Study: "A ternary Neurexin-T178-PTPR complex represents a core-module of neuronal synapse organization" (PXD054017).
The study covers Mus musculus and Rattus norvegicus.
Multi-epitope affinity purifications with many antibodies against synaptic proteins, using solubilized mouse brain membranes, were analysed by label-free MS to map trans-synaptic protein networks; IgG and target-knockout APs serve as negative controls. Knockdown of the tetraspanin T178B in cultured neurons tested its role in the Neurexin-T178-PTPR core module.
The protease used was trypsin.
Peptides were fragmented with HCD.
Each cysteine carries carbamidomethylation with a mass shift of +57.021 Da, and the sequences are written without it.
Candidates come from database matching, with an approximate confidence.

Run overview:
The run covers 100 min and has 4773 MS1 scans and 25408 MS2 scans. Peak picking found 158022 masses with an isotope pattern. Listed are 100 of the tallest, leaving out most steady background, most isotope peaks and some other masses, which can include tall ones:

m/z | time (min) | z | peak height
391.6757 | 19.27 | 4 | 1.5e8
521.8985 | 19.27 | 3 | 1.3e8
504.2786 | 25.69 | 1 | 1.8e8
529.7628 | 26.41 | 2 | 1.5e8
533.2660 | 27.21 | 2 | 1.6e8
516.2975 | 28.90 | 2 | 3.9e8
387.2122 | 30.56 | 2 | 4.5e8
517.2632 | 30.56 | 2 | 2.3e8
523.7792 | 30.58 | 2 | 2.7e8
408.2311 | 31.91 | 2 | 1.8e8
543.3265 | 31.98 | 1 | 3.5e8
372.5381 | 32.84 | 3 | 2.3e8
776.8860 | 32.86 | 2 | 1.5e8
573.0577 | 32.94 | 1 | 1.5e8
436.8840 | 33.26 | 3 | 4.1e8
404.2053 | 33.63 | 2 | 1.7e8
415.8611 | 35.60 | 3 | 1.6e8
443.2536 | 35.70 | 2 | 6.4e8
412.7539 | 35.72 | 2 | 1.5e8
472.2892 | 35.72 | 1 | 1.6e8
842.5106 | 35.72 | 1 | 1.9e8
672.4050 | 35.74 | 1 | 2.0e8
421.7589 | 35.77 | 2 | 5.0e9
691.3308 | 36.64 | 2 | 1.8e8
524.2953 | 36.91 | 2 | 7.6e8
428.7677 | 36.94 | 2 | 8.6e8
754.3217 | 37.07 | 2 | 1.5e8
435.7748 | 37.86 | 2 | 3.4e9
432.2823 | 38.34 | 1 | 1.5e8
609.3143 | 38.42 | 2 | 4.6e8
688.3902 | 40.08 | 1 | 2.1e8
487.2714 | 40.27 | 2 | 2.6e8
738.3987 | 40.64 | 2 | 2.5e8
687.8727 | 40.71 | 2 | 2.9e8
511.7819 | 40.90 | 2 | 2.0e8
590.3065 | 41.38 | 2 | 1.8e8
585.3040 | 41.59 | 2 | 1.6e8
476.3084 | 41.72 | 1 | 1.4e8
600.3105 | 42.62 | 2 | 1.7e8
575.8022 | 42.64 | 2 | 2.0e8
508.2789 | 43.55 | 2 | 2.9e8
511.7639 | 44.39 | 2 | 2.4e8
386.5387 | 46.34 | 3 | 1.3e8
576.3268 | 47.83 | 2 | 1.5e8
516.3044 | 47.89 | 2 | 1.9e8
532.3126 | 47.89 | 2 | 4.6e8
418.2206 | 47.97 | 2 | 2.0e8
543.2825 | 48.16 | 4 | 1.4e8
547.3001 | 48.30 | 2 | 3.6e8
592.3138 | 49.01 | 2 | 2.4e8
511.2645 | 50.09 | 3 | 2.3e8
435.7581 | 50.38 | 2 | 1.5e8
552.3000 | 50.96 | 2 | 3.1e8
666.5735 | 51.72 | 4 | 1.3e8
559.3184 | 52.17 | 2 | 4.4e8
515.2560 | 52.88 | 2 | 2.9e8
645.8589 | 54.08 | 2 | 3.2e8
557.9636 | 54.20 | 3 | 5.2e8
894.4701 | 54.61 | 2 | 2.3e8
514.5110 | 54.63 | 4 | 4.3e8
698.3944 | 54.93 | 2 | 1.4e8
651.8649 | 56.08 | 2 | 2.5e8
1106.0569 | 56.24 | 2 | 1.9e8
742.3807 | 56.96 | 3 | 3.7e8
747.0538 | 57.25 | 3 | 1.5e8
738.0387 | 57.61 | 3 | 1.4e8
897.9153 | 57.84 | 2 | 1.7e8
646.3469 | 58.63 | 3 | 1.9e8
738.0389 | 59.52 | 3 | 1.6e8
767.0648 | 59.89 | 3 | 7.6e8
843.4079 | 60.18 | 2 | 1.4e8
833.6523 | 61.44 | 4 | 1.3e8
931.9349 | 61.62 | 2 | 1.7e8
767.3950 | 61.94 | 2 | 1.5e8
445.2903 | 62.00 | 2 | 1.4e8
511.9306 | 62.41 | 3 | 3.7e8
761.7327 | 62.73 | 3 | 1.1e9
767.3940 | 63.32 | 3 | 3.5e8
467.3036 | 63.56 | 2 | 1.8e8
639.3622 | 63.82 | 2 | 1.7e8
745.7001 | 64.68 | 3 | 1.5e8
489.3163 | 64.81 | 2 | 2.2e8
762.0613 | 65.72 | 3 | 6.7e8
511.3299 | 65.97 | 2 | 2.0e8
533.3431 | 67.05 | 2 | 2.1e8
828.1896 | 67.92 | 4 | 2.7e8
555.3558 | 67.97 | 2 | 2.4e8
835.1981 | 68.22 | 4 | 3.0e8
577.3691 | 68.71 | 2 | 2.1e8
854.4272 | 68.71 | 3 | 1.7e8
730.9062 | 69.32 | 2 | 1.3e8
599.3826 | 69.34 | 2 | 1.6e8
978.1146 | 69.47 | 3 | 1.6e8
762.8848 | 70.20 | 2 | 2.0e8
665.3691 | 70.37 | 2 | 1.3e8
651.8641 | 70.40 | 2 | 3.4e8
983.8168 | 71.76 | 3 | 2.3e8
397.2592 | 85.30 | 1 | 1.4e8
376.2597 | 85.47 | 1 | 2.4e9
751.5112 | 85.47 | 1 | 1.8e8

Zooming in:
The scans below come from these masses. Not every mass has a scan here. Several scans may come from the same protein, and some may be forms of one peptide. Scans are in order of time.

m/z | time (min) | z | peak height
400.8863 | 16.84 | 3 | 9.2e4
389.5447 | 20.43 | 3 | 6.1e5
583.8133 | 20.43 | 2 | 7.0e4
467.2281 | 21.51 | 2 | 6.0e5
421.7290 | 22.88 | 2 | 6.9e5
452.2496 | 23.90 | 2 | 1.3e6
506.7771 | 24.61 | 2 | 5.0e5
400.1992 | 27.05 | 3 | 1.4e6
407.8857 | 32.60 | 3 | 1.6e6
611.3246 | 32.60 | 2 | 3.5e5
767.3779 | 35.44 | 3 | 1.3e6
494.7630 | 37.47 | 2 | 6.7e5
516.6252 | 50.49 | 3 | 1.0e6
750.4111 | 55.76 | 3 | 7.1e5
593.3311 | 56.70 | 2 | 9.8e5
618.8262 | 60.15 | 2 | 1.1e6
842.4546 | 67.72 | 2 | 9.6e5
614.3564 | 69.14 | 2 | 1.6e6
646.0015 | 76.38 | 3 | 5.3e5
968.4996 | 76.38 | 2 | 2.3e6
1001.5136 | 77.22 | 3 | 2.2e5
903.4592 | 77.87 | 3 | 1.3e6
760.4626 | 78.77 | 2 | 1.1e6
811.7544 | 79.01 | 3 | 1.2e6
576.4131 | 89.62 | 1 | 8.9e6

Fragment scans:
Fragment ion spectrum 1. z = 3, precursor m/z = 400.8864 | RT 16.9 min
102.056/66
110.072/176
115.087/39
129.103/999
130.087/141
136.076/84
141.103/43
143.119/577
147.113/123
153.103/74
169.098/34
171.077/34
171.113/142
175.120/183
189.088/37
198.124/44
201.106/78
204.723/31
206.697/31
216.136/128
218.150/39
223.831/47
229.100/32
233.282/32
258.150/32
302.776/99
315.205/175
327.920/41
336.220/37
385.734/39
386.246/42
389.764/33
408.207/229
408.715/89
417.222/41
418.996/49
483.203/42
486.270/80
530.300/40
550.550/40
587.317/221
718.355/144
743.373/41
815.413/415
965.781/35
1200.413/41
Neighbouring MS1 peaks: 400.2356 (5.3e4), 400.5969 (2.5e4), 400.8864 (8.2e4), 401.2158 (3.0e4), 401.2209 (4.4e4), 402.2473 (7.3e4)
Peptide matches:
1. AVSKPMGGSAPAK	confident
Protein: Cytoskeleton-associated protein 5 (Ckap5, A0A8I6ALB1, Rattus norvegicus)
Assignments:
m/z 129.103: y1-H2O
m/z 130.087: y1-NH3
m/z 141.103: int. AP-CO
m/z 143.119: a2
m/z 147.113: y1
m/z 153.103: b2-H2O
m/z 169.098: int. AP
m/z 171.113: b2
m/z 198.124: int. SK-H2O
m/z 201.106: int. PM-CO
m/z 216.136: int. SK
m/z 218.150: y2
m/z 229.100: int. PM
m/z 258.150: b3
m/z 315.205: y3
m/z 386.246: b4
m/z 408.207: b9 2+
m/z 530.300: y6
m/z 587.317: y7
m/z 718.355: y8
m/z 815.413: b9

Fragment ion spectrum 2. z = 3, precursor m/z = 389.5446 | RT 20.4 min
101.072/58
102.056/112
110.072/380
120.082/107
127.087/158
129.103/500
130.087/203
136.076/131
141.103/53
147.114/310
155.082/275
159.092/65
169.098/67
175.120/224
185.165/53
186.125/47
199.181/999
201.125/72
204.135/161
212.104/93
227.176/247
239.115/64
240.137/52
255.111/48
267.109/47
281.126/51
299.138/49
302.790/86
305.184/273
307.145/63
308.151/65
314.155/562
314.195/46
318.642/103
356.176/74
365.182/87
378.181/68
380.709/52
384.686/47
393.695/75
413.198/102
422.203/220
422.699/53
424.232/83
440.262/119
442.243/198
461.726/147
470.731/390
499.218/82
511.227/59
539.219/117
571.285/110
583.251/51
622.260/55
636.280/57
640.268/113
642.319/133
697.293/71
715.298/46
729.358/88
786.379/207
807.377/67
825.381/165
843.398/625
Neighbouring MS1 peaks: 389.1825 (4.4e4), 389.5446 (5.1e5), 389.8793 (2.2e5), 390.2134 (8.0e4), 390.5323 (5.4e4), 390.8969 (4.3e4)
Peptide matches:
1. ILPGGSAEHTGK	confident
Protein: a variant or close relative of Protein piccolo (Pclo, Q9JKS6, Rattus norvegicus)
Assignments:
m/z 102.056: imm E
m/z 110.072: imm H
m/z 127.087: int. PG-CO
m/z 129.103: y1-H2O
m/z 130.087: y1-NH3
m/z 147.114: y1
m/z 155.082: int. PG
m/z 186.125: y2-H2O
m/z 199.181: a2
m/z 204.135: y2
m/z 212.104: int. PGG
m/z 227.176: b2
m/z 239.115: int. HT
m/z 267.109: int. EH
m/z 299.138: int. PGGS
m/z 305.184: y3
m/z 314.155: y10 3+
m/z 356.176: y7-H2O 2+
m/z 365.182: y7 2+
m/z 384.686: y8-H2O 2+
m/z 393.695: y8 2+
m/z 413.198: y9-H2O 2+
m/z 422.203: y9 2+
m/z 424.232: y4-H2O
m/z 442.243: y4
m/z 461.726: y10-H2O 2+
m/z 470.731: y10 2+
m/z 499.218: int. PGGSAE
m/z 571.285: y5
m/z 642.319: y6
m/z 729.358: y7
m/z 786.379: y8
m/z 843.398: y9

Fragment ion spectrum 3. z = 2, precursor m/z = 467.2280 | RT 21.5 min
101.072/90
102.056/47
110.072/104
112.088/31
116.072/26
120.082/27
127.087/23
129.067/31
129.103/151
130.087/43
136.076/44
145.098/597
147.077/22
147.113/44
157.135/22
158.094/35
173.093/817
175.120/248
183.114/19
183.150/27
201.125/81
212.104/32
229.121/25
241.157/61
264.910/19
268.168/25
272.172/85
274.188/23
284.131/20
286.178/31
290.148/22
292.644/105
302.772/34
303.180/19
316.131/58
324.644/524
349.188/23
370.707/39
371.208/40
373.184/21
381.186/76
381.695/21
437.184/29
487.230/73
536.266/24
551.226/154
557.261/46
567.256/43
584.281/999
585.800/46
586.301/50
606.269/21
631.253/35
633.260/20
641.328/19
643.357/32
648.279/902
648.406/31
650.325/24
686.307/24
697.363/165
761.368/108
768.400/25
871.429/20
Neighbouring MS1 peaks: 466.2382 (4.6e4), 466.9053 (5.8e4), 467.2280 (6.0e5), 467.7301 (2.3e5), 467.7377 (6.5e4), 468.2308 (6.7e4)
Peptide matches:
1. TALPNM(ox)DR	confident
Protein: Cadherin-11 (Cdh11, P55288, Mus musculus) (or a close relative)
Assignments:
m/z 112.088: imm R-NH3
m/z 145.098: a2
m/z 158.094: y1-NH3
m/z 173.093: b2
m/z 175.120: y1
m/z 212.104: int. PN
m/z 268.168: b3-H2O
m/z 286.178: b3
m/z 290.148: y2
m/z 292.644: y5-CH4SO 2+
m/z 316.131: y5-NH3 2+
m/z 324.644: y5 2+
m/z 349.188: y6-CH4SO 2+
m/z 373.184: y3-CH4SO
m/z 381.186: y6 2+
m/z 437.184: y3
m/z 487.230: y4-CH4SO
m/z 551.226: y4
m/z 584.281: y5-CH4SO
m/z 631.253: y5-NH3
m/z 648.279: y5
m/z 697.363: y6-CH4SO
m/z 761.368: y6
m/z 768.400: y7-CH4SO

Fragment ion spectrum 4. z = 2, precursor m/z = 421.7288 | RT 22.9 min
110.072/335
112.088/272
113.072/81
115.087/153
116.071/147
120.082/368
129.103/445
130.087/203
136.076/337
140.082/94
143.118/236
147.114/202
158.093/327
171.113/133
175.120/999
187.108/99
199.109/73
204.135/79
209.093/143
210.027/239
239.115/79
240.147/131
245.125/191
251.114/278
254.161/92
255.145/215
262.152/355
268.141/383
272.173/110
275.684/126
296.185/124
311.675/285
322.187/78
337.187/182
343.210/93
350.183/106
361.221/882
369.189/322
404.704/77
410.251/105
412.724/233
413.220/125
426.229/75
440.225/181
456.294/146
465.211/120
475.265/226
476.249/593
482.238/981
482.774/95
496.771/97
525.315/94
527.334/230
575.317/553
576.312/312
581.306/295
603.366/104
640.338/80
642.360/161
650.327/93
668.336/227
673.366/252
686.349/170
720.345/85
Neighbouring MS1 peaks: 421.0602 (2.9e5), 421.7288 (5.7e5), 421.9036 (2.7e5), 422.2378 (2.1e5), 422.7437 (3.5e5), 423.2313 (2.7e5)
Peptide matches:
1. (pyro)-QRVDVSR	confident
Protein: Glutamate receptor 3 (Gria3, P19492, Rattus norvegicus)
Assignments:
m/z 112.088: imm R-NH3
m/z 158.093: y1-NH3
m/z 175.120: y1
m/z 187.108: int. VS
m/z 240.147: a2
m/z 245.125: y2-NH3
m/z 251.114: b2-NH3
m/z 262.152: y2
m/z 268.141: b2
m/z 343.210: y3-H2O
m/z 350.183: b3-NH3
m/z 361.221: y3
m/z 412.724: precursor-H2O 2+
m/z 413.220: precursor-NH3 2+
m/z 465.211: b4-NH3
m/z 476.249: y4
m/z 482.238: b4
m/z 575.317: y5
m/z 581.306: b5
m/z 650.327: b6-H2O
m/z 668.336: b6

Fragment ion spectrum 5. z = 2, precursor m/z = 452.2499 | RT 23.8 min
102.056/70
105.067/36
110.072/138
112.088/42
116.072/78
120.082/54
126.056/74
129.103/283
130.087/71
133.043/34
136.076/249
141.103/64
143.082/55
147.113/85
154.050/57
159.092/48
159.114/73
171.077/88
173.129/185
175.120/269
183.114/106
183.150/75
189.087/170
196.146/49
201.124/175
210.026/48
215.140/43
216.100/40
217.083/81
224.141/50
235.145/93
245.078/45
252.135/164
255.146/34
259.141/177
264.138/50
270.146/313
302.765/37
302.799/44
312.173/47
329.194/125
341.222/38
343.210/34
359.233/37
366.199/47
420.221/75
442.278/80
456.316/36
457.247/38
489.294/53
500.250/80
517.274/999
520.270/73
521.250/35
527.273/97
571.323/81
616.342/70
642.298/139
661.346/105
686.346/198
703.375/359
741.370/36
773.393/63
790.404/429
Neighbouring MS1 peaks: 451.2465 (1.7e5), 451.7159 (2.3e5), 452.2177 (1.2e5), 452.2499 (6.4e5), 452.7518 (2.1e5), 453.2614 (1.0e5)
Peptide matches:
1. ISSVPGTSR	confident
Protein: Protein bassoon (Bsn, O88778, Rattus norvegicus)
Assignments:
m/z 112.088: imm R-NH3
m/z 171.077: int. TS-H2O
m/z 173.129: a2
m/z 175.120: y1
m/z 183.114: b2-H2O
m/z 189.087: int. TS
m/z 201.124: b2
m/z 259.141: y5 2+
m/z 270.146: b3-H2O
m/z 420.221: y4
m/z 500.250: y5-NH3
m/z 517.274: y5
m/z 616.342: y6
m/z 686.346: y7-NH3
m/z 703.375: y7
m/z 790.404: y8

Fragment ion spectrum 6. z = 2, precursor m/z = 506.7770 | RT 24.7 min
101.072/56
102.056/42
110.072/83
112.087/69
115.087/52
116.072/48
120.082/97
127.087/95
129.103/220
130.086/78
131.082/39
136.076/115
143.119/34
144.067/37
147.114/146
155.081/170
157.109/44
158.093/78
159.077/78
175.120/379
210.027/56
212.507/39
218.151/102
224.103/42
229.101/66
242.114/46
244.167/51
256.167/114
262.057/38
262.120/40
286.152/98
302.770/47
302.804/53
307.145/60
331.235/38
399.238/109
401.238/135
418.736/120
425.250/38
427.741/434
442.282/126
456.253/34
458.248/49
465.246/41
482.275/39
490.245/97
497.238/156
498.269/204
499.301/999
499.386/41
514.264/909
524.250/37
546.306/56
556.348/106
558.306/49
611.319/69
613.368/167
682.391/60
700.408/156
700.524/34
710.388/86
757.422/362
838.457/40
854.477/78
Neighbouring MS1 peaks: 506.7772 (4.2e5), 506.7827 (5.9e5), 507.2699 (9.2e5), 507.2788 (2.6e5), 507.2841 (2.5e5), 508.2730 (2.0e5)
Peptide matches:
1. TGPGSGPGALAK	confident
Protein: Protein bassoon (Bsn, O88778, Rattus norvegicus)
Assignments:
m/z 129.103: y1-H2O
m/z 130.086: y1-NH3
m/z 131.082: a2
m/z 147.114: y1
m/z 159.077: b2
m/z 218.151: y2
m/z 224.103: int. PGS-H2O
m/z 242.114: int. PGS
m/z 256.167: int. ALA
m/z 331.235: y3
m/z 418.736: y10-H2O 2+
m/z 427.741: y10 2+
m/z 456.253: y11 2+
m/z 498.269: precursor-NH3 2+
m/z 556.348: y6
m/z 613.368: y7
m/z 682.391: y8-H2O
m/z 700.408: y8
m/z 757.422: y9
m/z 854.477: y10
Looks chimeric with: RLEDPVQR [z=2] - y1 175.120, b3 399.238, y4 499.301, b4 514.264, b5 611.319, b6 710.388

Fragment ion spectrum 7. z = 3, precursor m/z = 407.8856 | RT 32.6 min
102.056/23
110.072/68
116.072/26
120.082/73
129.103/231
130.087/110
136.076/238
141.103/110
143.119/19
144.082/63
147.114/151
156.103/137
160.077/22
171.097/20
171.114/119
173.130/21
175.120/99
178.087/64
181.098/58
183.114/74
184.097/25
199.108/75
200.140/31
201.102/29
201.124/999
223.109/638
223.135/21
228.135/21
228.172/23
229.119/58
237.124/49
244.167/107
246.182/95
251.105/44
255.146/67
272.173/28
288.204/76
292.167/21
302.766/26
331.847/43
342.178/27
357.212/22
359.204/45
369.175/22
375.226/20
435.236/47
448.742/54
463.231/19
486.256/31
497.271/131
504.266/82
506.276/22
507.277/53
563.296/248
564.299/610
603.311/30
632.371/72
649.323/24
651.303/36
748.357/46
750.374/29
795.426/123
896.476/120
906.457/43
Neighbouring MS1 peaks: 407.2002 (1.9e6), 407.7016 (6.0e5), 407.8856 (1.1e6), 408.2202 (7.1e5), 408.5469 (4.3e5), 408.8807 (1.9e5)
Peptide matches:
1. DIPTYKEEVK	confident
Protein: Plexin-C1 (Plxnc1, Q9QZC2, Mus musculus)
Assignments:
m/z 102.056: imm E
m/z 129.103: y1-H2O
m/z 130.087: y1-NH3
m/z 136.076: imm Y
m/z 147.114: y1
m/z 201.124: a2
m/z 228.172: y2-H2O
m/z 229.119: b2
m/z 246.182: y2
m/z 331.847: y8 3+
m/z 357.212: y3-H2O
m/z 375.226: y3
m/z 448.742: y7 2+
m/z 486.256: y4-H2O
m/z 497.271: y8 2+
m/z 504.266: y4
m/z 632.371: y5
m/z 748.357: int. PTYKEE
m/z 795.426: y6
m/z 896.476: y7

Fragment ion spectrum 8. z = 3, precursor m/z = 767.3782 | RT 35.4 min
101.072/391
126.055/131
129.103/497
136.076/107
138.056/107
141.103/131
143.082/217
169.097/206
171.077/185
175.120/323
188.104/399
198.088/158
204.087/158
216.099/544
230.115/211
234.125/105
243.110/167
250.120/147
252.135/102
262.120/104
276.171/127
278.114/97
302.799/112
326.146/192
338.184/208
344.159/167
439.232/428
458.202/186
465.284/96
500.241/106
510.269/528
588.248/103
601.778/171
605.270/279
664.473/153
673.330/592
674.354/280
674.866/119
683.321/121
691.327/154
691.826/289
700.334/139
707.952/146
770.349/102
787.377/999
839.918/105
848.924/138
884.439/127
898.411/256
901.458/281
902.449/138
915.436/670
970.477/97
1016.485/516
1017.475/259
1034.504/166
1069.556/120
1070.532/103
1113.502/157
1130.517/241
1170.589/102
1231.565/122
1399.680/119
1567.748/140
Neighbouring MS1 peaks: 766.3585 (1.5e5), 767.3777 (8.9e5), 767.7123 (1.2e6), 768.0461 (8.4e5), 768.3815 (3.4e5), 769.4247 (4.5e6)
Peptide matches:
1. NTQNFKPAPATNTQNYATYR	confident
Protein: Glutamate receptor 3 (Gria3, P19492, Rattus norvegicus)
Assignments:
m/z 101.072: imm Q
m/z 136.076: imm Y
m/z 141.103: int. PA-CO
m/z 169.097: int. PA
m/z 175.120: y1
m/z 188.104: a2
m/z 198.088: b2-H2O
m/z 216.099: b2
m/z 230.115: int. TQ
m/z 234.125: int. NF-CO
m/z 243.110: int. QN
m/z 250.120: int. NY-CO
m/z 262.120: int. NF
m/z 276.171: int. FK
m/z 278.114: int. NY
m/z 326.146: b3-H2O
m/z 338.184: y2
m/z 344.159: b3
m/z 439.232: y3
m/z 458.202: b4
m/z 510.269: y4
m/z 588.248: b5-NH3
m/z 605.270: b5
m/z 673.330: y5
m/z 691.327: y12-H2O 2+
m/z 691.826: y12-NH3 2+
m/z 700.334: y12 2+
m/z 770.349: y6-NH3
m/z 787.377: y6
m/z 839.918: y15-NH3 2+
m/z 884.439: b8-NH3
m/z 898.411: y7-NH3
m/z 901.458: b8
m/z 915.436: y7
m/z 970.477: y17-NH3 2+
m/z 1016.485: y8
m/z 1034.504: y18-NH3 2+
m/z 1069.556: b10
m/z 1113.502: y9-NH3
m/z 1130.517: y9
m/z 1170.589: b11
m/z 1231.565: y10
m/z 1399.680: y12
m/z 1567.748: y14

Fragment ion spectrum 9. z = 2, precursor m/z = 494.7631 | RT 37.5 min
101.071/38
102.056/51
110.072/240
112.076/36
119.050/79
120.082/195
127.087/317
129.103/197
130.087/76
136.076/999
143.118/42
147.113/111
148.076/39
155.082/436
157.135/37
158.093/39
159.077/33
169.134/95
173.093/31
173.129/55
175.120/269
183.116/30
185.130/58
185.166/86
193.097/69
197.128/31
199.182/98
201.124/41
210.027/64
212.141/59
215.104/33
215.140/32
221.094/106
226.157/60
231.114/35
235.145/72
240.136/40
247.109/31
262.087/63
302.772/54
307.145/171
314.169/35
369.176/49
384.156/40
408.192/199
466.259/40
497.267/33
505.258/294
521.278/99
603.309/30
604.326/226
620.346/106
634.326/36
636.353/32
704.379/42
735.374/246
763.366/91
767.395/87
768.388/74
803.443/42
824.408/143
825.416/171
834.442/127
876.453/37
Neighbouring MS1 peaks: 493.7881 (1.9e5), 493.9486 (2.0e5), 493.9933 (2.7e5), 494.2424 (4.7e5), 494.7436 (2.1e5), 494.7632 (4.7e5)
Peptide matches:
1. GPVDVITCK	confident
Protein: Plexin-C1 (Plxnc1, Q9QZC2, Mus musculus)
Assignments:
m/z 127.087: a2
m/z 129.103: y1-H2O
m/z 130.087: y1-NH3
m/z 147.113: y1
m/z 155.082: b2
m/z 226.157: a3
m/z 307.145: y2
m/z 369.176: b4
m/z 408.192: y3
m/z 521.278: y4
m/z 620.346: y5
m/z 735.374: y6
m/z 824.408: b8-H2O
m/z 834.442: y7

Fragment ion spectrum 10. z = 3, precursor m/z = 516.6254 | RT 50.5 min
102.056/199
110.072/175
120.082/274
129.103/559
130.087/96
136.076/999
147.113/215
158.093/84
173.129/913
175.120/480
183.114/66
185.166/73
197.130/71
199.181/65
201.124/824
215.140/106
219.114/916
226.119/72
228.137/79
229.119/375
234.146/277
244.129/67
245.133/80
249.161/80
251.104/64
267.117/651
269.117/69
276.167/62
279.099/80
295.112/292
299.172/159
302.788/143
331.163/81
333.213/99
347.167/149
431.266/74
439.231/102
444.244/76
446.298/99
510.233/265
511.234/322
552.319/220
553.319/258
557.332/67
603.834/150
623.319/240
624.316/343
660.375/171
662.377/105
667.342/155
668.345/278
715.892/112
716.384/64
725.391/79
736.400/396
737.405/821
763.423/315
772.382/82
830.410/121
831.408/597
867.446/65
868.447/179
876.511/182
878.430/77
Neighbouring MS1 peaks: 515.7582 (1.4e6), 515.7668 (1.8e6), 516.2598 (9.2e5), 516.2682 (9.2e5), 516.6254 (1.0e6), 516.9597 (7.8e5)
Peptide matches:
1. VEISDKITSELVSK	confident
Protein: Cytoskeleton-associated protein 5 (Ckap5, A0A8I6ALB1, Rattus norvegicus)
Assignments:
m/z 102.056: imm E
m/z 129.103: y1-H2O
m/z 130.087: y1-NH3
m/z 147.113: y1
m/z 201.124: a2
m/z 215.140: y4-NH3 2+
m/z 229.119: b2
m/z 234.146: y2
m/z 331.163: int. SDK
m/z 333.213: y3
m/z 444.244: int. ISDK
m/z 446.298: y4
m/z 557.332: y5-H2O
m/z 603.834: y11 2+
m/z 660.375: y12 2+
m/z 662.377: y6
m/z 715.892: y13-H2O 2+
m/z 716.384: y13-NH3 2+
m/z 763.423: y7
m/z 876.511: y8
Looks chimeric with: YMLLYGDR [z=2] - y1 175.120, b2 295.112, y3 347.167, y4 510.233, y5 623.319, y6 736.400, y7 867.446

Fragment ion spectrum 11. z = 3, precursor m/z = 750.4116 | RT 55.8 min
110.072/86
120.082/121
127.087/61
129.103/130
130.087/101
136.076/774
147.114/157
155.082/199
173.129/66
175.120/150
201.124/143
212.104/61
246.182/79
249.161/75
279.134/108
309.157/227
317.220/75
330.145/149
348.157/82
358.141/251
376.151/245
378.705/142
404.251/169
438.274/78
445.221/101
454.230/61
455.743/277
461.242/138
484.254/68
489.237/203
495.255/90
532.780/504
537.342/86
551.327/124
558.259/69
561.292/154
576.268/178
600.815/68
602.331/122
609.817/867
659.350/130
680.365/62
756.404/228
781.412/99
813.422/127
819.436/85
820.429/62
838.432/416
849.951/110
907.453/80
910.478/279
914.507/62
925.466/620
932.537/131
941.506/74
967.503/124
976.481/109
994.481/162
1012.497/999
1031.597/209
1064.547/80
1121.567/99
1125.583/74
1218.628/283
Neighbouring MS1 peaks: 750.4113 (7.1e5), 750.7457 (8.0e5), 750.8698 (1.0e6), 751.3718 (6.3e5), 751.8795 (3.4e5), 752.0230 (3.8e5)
Peptide matches:
1. AAGPPTPGLGLVPGPGPGPGPGSVSR	confident
Protein: Protein bassoon (Bsn, O88778, Rattus norvegicus)
Assignments:
m/z 175.120: y1
m/z 212.104: int. GPG
m/z 309.157: int. PGPG
m/z 378.705: y8 2+
m/z 438.274: int. PGLGL
m/z 455.743: y10 2+
m/z 484.254: y11 2+
m/z 495.255: b6
m/z 532.780: y12 2+
m/z 537.342: int. PGLGLV
m/z 561.292: y13 2+
m/z 600.815: y14-H2O 2+
m/z 602.331: y6
m/z 609.817: y14 2+
m/z 659.350: y7
m/z 756.404: y8
m/z 813.422: y9
m/z 819.436: b10
m/z 910.478: y10
m/z 914.507: b11-H2O
m/z 967.503: y11
m/z 1031.597: b12
m/z 1064.547: y12
m/z 1121.567: y13
m/z 1218.628: y14

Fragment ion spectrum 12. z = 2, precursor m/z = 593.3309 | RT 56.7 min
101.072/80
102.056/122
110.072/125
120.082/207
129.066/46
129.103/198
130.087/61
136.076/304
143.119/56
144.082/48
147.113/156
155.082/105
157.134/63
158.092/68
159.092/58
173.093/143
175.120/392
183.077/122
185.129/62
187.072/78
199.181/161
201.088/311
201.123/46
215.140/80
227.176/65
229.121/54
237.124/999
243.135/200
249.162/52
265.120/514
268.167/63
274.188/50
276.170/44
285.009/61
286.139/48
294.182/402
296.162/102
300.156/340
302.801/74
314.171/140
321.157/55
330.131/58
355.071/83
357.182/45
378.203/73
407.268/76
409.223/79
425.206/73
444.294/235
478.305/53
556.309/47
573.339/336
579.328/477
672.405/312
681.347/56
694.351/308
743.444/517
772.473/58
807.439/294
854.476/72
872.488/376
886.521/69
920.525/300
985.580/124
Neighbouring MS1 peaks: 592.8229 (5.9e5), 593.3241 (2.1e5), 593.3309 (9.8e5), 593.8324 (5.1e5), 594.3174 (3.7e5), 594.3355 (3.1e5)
Peptide matches:
1. EALEAVEGLVR	confident
Protein: Cytoskeleton-associated protein 5 (Ckap5, A0A8I6ALB1, Rattus norvegicus)
Assignments:
m/z 102.056: a1
m/z 158.092: y1-NH3
m/z 173.093: a2
m/z 175.120: y1
m/z 183.077: b2-H2O
m/z 201.088: b2
m/z 274.188: y2
m/z 286.139: int. VEG
m/z 296.162: b3-H2O
m/z 300.156: int. EAV
m/z 314.171: b3
m/z 425.206: b4-H2O
m/z 444.294: y4
m/z 556.309: y5-NH3
m/z 573.339: y5
m/z 672.405: y6
m/z 743.444: y7
m/z 854.476: y8-H2O
m/z 872.488: y8
m/z 985.580: y9
Looks chimeric with: TYLLDGIAYR [z=2] - b2 265.120, b3 378.203, y3 409.223, y5 579.328, y6 694.351, y7 807.439, y8 920.525

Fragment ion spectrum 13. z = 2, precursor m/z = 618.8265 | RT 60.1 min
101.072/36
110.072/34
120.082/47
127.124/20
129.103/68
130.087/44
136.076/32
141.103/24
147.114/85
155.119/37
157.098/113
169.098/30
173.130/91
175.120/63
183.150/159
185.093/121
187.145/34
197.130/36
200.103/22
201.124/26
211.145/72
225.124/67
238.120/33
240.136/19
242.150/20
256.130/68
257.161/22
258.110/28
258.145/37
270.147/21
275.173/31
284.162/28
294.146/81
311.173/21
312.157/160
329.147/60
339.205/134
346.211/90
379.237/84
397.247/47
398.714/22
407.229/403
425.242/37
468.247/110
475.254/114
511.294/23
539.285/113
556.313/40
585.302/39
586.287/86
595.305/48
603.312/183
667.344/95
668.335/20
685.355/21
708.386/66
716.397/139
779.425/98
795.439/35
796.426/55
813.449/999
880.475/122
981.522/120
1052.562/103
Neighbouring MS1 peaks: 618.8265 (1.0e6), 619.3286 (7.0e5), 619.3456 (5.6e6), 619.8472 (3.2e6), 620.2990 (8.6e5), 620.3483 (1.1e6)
Peptide matches:
1. SPATTALCLFR	confident
Protein: Plexin-C1 (Plxnc1, Q9QZC2, Mus musculus)
Assignments:
m/z 120.082: imm F
m/z 157.098: a2
m/z 175.120: y1
m/z 185.093: b2
m/z 238.120: b3-H2O
m/z 256.130: b3
m/z 595.305: y4
m/z 708.386: y5
m/z 779.425: y6
m/z 880.475: y7
m/z 981.522: y8
m/z 1052.562: y9

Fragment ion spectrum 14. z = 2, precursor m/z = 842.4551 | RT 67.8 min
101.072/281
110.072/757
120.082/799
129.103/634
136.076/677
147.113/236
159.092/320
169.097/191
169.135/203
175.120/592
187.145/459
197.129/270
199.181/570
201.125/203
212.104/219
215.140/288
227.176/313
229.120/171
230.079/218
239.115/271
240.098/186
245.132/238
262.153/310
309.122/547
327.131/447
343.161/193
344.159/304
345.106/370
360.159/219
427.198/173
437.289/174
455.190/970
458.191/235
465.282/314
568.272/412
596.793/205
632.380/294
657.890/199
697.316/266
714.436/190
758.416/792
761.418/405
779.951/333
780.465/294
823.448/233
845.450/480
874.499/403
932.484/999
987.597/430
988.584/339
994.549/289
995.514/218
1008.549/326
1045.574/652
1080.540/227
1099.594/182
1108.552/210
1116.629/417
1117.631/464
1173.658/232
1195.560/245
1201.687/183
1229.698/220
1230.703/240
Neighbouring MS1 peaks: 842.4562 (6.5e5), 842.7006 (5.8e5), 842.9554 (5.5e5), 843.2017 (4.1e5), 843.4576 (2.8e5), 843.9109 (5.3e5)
Peptide matches:
1. (pyro)-QSQQLELLESELRK	confident
Protein: Plexin-C1 (Plxnc1, Q9QZC2, Mus musculus)
Assignments:
m/z 101.072: imm Q
m/z 129.103: y1-H2O
m/z 147.113: y1
m/z 309.122: b3-H2O
m/z 327.131: b3
m/z 344.159: int. SQQ
m/z 427.198: a4
m/z 455.190: b4
m/z 568.272: b5
m/z 632.380: y5
m/z 697.316: b6
m/z 761.418: y6
m/z 874.499: y7
m/z 1099.594: y9-NH3
m/z 1116.629: y9
m/z 1117.631: y9 13C

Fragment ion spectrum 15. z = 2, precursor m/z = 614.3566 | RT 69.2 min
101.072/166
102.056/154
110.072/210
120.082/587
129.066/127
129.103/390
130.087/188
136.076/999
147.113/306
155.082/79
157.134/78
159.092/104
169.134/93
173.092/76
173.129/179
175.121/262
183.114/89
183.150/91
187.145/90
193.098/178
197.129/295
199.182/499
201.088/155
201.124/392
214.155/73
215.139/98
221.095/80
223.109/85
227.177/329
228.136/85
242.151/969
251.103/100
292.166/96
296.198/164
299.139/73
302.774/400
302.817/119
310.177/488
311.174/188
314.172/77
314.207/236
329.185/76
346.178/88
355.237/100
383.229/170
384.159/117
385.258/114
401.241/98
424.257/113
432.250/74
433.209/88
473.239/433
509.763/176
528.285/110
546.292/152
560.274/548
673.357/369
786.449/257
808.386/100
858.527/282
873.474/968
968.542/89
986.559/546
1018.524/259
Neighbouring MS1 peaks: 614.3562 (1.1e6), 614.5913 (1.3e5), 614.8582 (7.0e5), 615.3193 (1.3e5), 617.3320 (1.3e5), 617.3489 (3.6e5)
Peptide matches:
1. GAILSLLSYYK	confident
Protein: Glutamate receptor 3 (Gria3, P19492, Rattus norvegicus)
Assignments:
m/z 101.072: a2
m/z 129.066: b2
m/z 129.103: y1-H2O
m/z 130.087: y1-NH3
m/z 136.076: imm Y
m/z 147.113: y1
m/z 173.129: int. LS-CO
m/z 183.114: int. LS-H2O
m/z 199.182: int. IL-CO
m/z 201.124: int. LS
m/z 214.155: a3
m/z 223.109: int. SY-CO
m/z 227.177: int. IL
m/z 242.151: b3
m/z 251.103: int. SY
m/z 292.166: y2-H2O
m/z 296.198: int. ILS-H2O
m/z 310.177: y2
m/z 314.207: int. ILS
m/z 355.237: b4
m/z 401.241: int. SLLS
m/z 424.257: b5-H2O
m/z 473.239: y3
m/z 560.274: y4
m/z 673.357: y5
m/z 786.449: y6
m/z 873.474: y7
m/z 968.542: y8-H2O
m/z 986.559: y8

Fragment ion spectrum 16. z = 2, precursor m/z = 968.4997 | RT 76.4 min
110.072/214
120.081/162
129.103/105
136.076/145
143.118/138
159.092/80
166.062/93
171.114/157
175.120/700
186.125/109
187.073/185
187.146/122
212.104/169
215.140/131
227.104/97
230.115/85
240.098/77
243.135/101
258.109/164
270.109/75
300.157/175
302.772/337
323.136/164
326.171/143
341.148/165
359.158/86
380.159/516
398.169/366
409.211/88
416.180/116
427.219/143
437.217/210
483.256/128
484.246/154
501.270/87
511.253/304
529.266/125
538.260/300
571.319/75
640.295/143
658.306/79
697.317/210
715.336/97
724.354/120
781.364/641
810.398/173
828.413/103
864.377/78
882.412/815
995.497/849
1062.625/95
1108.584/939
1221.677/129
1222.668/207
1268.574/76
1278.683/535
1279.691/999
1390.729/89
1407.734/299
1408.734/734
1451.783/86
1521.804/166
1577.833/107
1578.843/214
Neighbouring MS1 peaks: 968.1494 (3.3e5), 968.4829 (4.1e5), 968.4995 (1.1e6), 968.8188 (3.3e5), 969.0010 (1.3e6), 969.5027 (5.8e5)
Peptide matches:
1. EGATGLEGLLLTGWTFDR	confident
Protein: Plexin-C1 (Plxnc1, Q9QZC2, Mus musculus)
Assignments:
m/z 120.081: imm F
m/z 143.118: int. GL-CO
m/z 159.092: imm W
m/z 171.114: int. GL
m/z 175.120: y1
m/z 187.073: b2
m/z 187.146: int. LT-CO
m/z 215.140: int. LT
m/z 230.115: a3
m/z 240.098: b3-H2O
m/z 243.135: int. LE
m/z 258.109: b3
m/z 300.157: int. GLE
m/z 341.148: b4-H2O
m/z 359.158: b4
m/z 398.169: b5-H2O
m/z 416.180: b5
m/z 437.217: y3
m/z 501.270: a6
m/z 511.253: b6-H2O
m/z 529.266: b6
m/z 538.260: y4
m/z 640.295: b7-H2O
m/z 658.306: b7
m/z 697.317: b8-H2O
m/z 715.336: b8
m/z 724.354: y5
m/z 781.364: y6
m/z 810.398: b9-H2O
m/z 828.413: b9
m/z 882.412: y7
m/z 995.497: y8
m/z 1108.584: y9
m/z 1221.677: y10
m/z 1278.683: y11
m/z 1390.729: y12-NH3
m/z 1407.734: y12
m/z 1577.833: y14

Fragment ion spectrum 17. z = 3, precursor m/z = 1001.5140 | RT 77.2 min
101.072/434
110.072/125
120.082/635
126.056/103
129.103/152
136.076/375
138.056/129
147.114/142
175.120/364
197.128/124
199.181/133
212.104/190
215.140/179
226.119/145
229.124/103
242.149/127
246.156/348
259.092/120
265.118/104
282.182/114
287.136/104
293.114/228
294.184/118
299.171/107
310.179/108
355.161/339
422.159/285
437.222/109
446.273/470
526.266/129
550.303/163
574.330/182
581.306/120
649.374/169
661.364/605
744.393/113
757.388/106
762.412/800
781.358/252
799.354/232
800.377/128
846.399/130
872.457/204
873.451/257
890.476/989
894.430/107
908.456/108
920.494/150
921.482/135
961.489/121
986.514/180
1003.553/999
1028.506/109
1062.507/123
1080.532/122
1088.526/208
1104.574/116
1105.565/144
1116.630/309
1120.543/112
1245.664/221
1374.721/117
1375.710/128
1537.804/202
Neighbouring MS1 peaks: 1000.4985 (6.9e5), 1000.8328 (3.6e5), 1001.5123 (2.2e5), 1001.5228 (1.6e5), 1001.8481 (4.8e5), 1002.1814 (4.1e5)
Peptide matches:
1. ASQPAADGTPAGLGATVYEEILQTSQSIAR	confident
Protein: Protein bassoon (Bsn, O88778, Rattus norvegicus)
Assignments:
m/z 101.072: imm Q
m/z 136.076: imm Y
m/z 175.120: y1
m/z 226.119: int. QP
m/z 242.149: int. LQ
m/z 246.156: y2
m/z 259.092: int. EE
m/z 265.118: int. YE-CO
m/z 287.136: b3
m/z 293.114: int. YE
m/z 299.171: int. AGLG
m/z 355.161: int. PAAD
m/z 422.159: int. YEE
m/z 437.222: b5-H2O
m/z 446.273: y4
m/z 526.266: b6
m/z 550.303: y10-NH3 2+
m/z 574.330: y5
m/z 661.364: y6
m/z 744.393: y7-H2O
m/z 762.412: y7
m/z 781.358: b9-H2O
m/z 799.354: b9
m/z 872.457: y8-H2O
m/z 873.451: y8-NH3
m/z 890.476: y8
m/z 986.514: y9-NH3
m/z 1003.553: y9
m/z 1116.630: y10
m/z 1120.543: b13-NH3
m/z 1245.664: y11
m/z 1374.721: y12
m/z 1537.804: y13

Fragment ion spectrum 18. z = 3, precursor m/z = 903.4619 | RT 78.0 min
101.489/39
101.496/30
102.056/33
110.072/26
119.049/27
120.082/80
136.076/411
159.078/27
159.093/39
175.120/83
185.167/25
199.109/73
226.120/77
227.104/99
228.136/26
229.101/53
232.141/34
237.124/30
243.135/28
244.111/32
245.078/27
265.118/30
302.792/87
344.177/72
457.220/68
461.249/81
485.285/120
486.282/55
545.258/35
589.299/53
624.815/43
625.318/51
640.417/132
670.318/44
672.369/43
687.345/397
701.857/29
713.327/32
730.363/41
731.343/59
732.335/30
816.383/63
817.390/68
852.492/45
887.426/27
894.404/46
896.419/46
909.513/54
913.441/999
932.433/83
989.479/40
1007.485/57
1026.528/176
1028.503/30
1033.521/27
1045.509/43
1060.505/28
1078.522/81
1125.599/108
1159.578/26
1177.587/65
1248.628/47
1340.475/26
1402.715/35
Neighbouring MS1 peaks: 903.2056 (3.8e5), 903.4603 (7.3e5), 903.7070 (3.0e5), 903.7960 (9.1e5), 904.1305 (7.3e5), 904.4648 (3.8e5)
Peptide matches:
1. ASGTDLWYLAVAATYVLPEPETANR	confident
Protein: Plexin-C1 (Plxnc1, Q9QZC2, Mus musculus)
Assignments:
m/z 102.056: imm E
m/z 136.076: imm Y
m/z 159.078: b2
m/z 159.093: imm W
m/z 175.120: y1
m/z 199.109: int. PE-CO
m/z 227.104: int. PE
m/z 237.124: int. TY-CO
m/z 265.118: int. TY
m/z 344.177: y6 2+
m/z 457.220: y8 2+
m/z 461.249: y4
m/z 545.258: b6
m/z 670.318: y6-NH3
m/z 687.345: y6
m/z 713.327: b7-H2O
m/z 731.343: b7
m/z 816.383: y7
m/z 894.404: b8
m/z 896.419: y8-NH3
m/z 913.441: y8
m/z 989.479: b9-H2O
m/z 1007.485: b9
m/z 1026.528: y9
m/z 1060.505: b10-H2O
m/z 1078.522: b10
m/z 1125.599: y10
m/z 1159.578: b11-H2O
m/z 1177.587: b11
m/z 1248.628: b12
m/z 1402.715: b14-H2O

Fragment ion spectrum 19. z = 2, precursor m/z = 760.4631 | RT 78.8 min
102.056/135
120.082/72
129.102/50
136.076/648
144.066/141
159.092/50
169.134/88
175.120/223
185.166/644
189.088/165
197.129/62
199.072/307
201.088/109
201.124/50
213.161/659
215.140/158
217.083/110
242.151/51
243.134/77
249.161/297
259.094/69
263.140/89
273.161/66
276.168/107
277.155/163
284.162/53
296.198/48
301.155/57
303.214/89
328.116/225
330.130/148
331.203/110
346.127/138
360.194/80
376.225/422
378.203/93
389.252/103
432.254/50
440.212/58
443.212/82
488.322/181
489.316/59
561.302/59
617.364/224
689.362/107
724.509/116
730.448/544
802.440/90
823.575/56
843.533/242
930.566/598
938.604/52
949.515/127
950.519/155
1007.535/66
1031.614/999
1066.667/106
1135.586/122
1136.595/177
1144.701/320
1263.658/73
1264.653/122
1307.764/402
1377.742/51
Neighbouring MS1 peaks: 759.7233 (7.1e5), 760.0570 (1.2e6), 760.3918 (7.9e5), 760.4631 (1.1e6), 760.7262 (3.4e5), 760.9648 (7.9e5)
Peptide matches:
1. LVYLTSILEVLTR	confident
Protein: Plexin-C1 (Plxnc1, Q9QZC2, Mus musculus)
Assignments:
m/z 102.056: imm E
m/z 136.076: imm Y
m/z 175.120: y1
m/z 185.166: a2
m/z 189.088: int. TS
m/z 197.129: int. LT-H2O
m/z 201.124: int. SI
m/z 213.161: b2
m/z 215.140: int. LT
m/z 243.134: int. LE
m/z 249.161: int. YL-CO
m/z 263.140: int. VY
m/z 276.168: y2
m/z 277.155: int. YL
m/z 360.194: int. YLT-H2O
m/z 376.225: b3
m/z 378.203: int. YLT
m/z 389.252: y3
m/z 488.322: y4
m/z 617.364: y5
m/z 730.448: y6
m/z 843.533: y7
m/z 930.566: y8
m/z 1031.614: y9
m/z 1144.701: y10
m/z 1307.764: y11
Looks chimeric with: DTELAEELLQWFLQEEKR [z=3] - b2 217.083, y2 303.214, b3 346.127, y4 561.302, y5 689.362, y6 802.440, y7 949.515, y9 1263.658

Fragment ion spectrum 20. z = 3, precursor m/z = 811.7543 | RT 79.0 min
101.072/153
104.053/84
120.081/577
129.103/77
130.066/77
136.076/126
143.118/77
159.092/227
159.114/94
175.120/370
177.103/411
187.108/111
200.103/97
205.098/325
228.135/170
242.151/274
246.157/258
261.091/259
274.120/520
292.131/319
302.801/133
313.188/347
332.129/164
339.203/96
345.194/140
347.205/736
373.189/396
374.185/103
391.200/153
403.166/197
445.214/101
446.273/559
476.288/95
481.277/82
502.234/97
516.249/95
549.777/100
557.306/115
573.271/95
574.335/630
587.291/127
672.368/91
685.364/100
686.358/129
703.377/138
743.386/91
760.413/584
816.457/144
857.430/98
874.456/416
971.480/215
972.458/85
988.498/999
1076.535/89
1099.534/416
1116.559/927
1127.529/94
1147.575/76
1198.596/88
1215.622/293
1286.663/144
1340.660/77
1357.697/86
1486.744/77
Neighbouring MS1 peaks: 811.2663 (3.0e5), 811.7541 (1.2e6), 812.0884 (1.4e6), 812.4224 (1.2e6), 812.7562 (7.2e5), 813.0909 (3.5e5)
Peptide matches:
1. GFSVLQAIMEAAVQNNWQVTAR	confident
Protein: Glutamate receptor 3 (Gria3, P19492, Rattus norvegicus)
Assignments:
m/z 101.072: imm Q
m/z 104.053: imm M
m/z 120.081: imm F
m/z 159.092: imm W
m/z 159.114: int. SV-CO
m/z 175.120: y1
m/z 177.103: a2
m/z 187.108: int. SV
m/z 200.103: int. QA
m/z 205.098: b2
m/z 228.135: int. VQ
m/z 242.151: int. LQ
m/z 246.157: y2
m/z 261.091: int. ME
m/z 274.120: b3-H2O
m/z 292.131: b3
m/z 313.188: int. LQA
m/z 332.129: int. MEA
m/z 347.205: y3
m/z 373.189: b4-H2O
m/z 391.200: b4
m/z 403.166: int. MEAA
m/z 445.214: int. AIME
m/z 446.273: y4
m/z 549.777: y9-H2O 2+
m/z 557.306: y5-NH3
m/z 574.335: y5
m/z 685.364: b7-H2O
m/z 686.358: b7-NH3
m/z 703.377: b7
m/z 743.386: y6-NH3
m/z 760.413: y6
m/z 816.457: b8
m/z 857.430: y7-NH3
m/z 874.456: y7
m/z 971.480: y8-NH3
m/z 988.498: y8
m/z 1076.535: b10
m/z 1099.534: y9-NH3
m/z 1116.559: y9
m/z 1147.575: b11
m/z 1198.596: y10-NH3
m/z 1215.622: y10
m/z 1286.663: y11
m/z 1340.660: y12-NH3
m/z 1357.697: y12
m/z 1486.744: y13

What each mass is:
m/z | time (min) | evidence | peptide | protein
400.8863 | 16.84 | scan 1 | AVSKPMGGSAPAK | Ckap5
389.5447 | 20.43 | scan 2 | ILPGGSAEHTGK | a variant or close relative of Pclo
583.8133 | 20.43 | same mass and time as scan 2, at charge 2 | ILPGGSAEHTGK | a variant or close relative of Pclo
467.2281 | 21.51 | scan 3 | TALPNM(ox)DR | Cdh11 (or a close relative)
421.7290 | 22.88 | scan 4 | (pyro)-QRVDVSR | Gria3
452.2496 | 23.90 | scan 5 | ISSVPGTSR | Bsn
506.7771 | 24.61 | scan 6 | TGPGSGPGALAK | Bsn
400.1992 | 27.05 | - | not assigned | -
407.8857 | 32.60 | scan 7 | DIPTYKEEVK | Plxnc1
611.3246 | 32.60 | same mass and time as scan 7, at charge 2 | DIPTYKEEVK | Plxnc1
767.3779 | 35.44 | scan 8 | NTQNFKPAPATNTQNYATYR | Gria3
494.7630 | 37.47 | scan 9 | GPVDVITCK | Plxnc1
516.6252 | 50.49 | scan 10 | VEISDKITSELVSK | Ckap5
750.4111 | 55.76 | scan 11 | AAGPPTPGLGLVPGPGPGPGPGSVSR | Bsn
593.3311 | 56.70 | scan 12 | EALEAVEGLVR | Ckap5
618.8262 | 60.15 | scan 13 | SPATTALCLFR | Plxnc1
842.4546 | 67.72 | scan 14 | (pyro)-QSQQLELLESELRK | Plxnc1
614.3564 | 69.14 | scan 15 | GAILSLLSYYK | Gria3
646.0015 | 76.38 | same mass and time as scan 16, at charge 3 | EGATGLEGLLLTGWTFDR | Plxnc1
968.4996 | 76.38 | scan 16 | EGATGLEGLLLTGWTFDR | Plxnc1
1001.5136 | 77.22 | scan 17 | ASQPAADGTPAGLGATVYEEILQTSQSIAR | Bsn
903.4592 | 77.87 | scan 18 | ASGTDLWYLAVAATYVLPEPETANR | Plxnc1
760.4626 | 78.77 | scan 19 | LVYLTSILEVLTR | Plxnc1
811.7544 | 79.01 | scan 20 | GFSVLQAIMEAAVQNNWQVTAR | Gria3
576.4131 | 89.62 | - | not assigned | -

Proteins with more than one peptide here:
- Scans 1, 10 and 12: 3 peptides of Cytoskeleton-associated protein 5 (Ckap5, A0A8I6ALB1, Rattus norvegicus). These scans cover residues 298-308, 855-868 and 1090-1102 of its 2040 residues.
- Scans 4, 8, 15 and 20: 4 peptides of Glutamate receptor 3 (Gria3, P19492, Rattus norvegicus). These scans cover residues 141-151, 164-185, 321-327 and 856-875 of its 888 residues.
- Scans 5, 6, 11 and 17: 4 peptides of Protein bassoon (Bsn, O88778, Rattus norvegicus). These scans cover residues 50-75, 417-428, 1236-1265 and 1636-1644 of its 3938 residues.
- Scans 7, 9, 13, 14, 16, 18 and 19: 7 peptides of Plexin-C1 (Plxnc1, Q9QZC2, Mus musculus). These scans cover residues 114-131, 169-193, 322-332, 983-996, 1105-1117, 1177-1185 and 1480-1489 of its 1574 residues.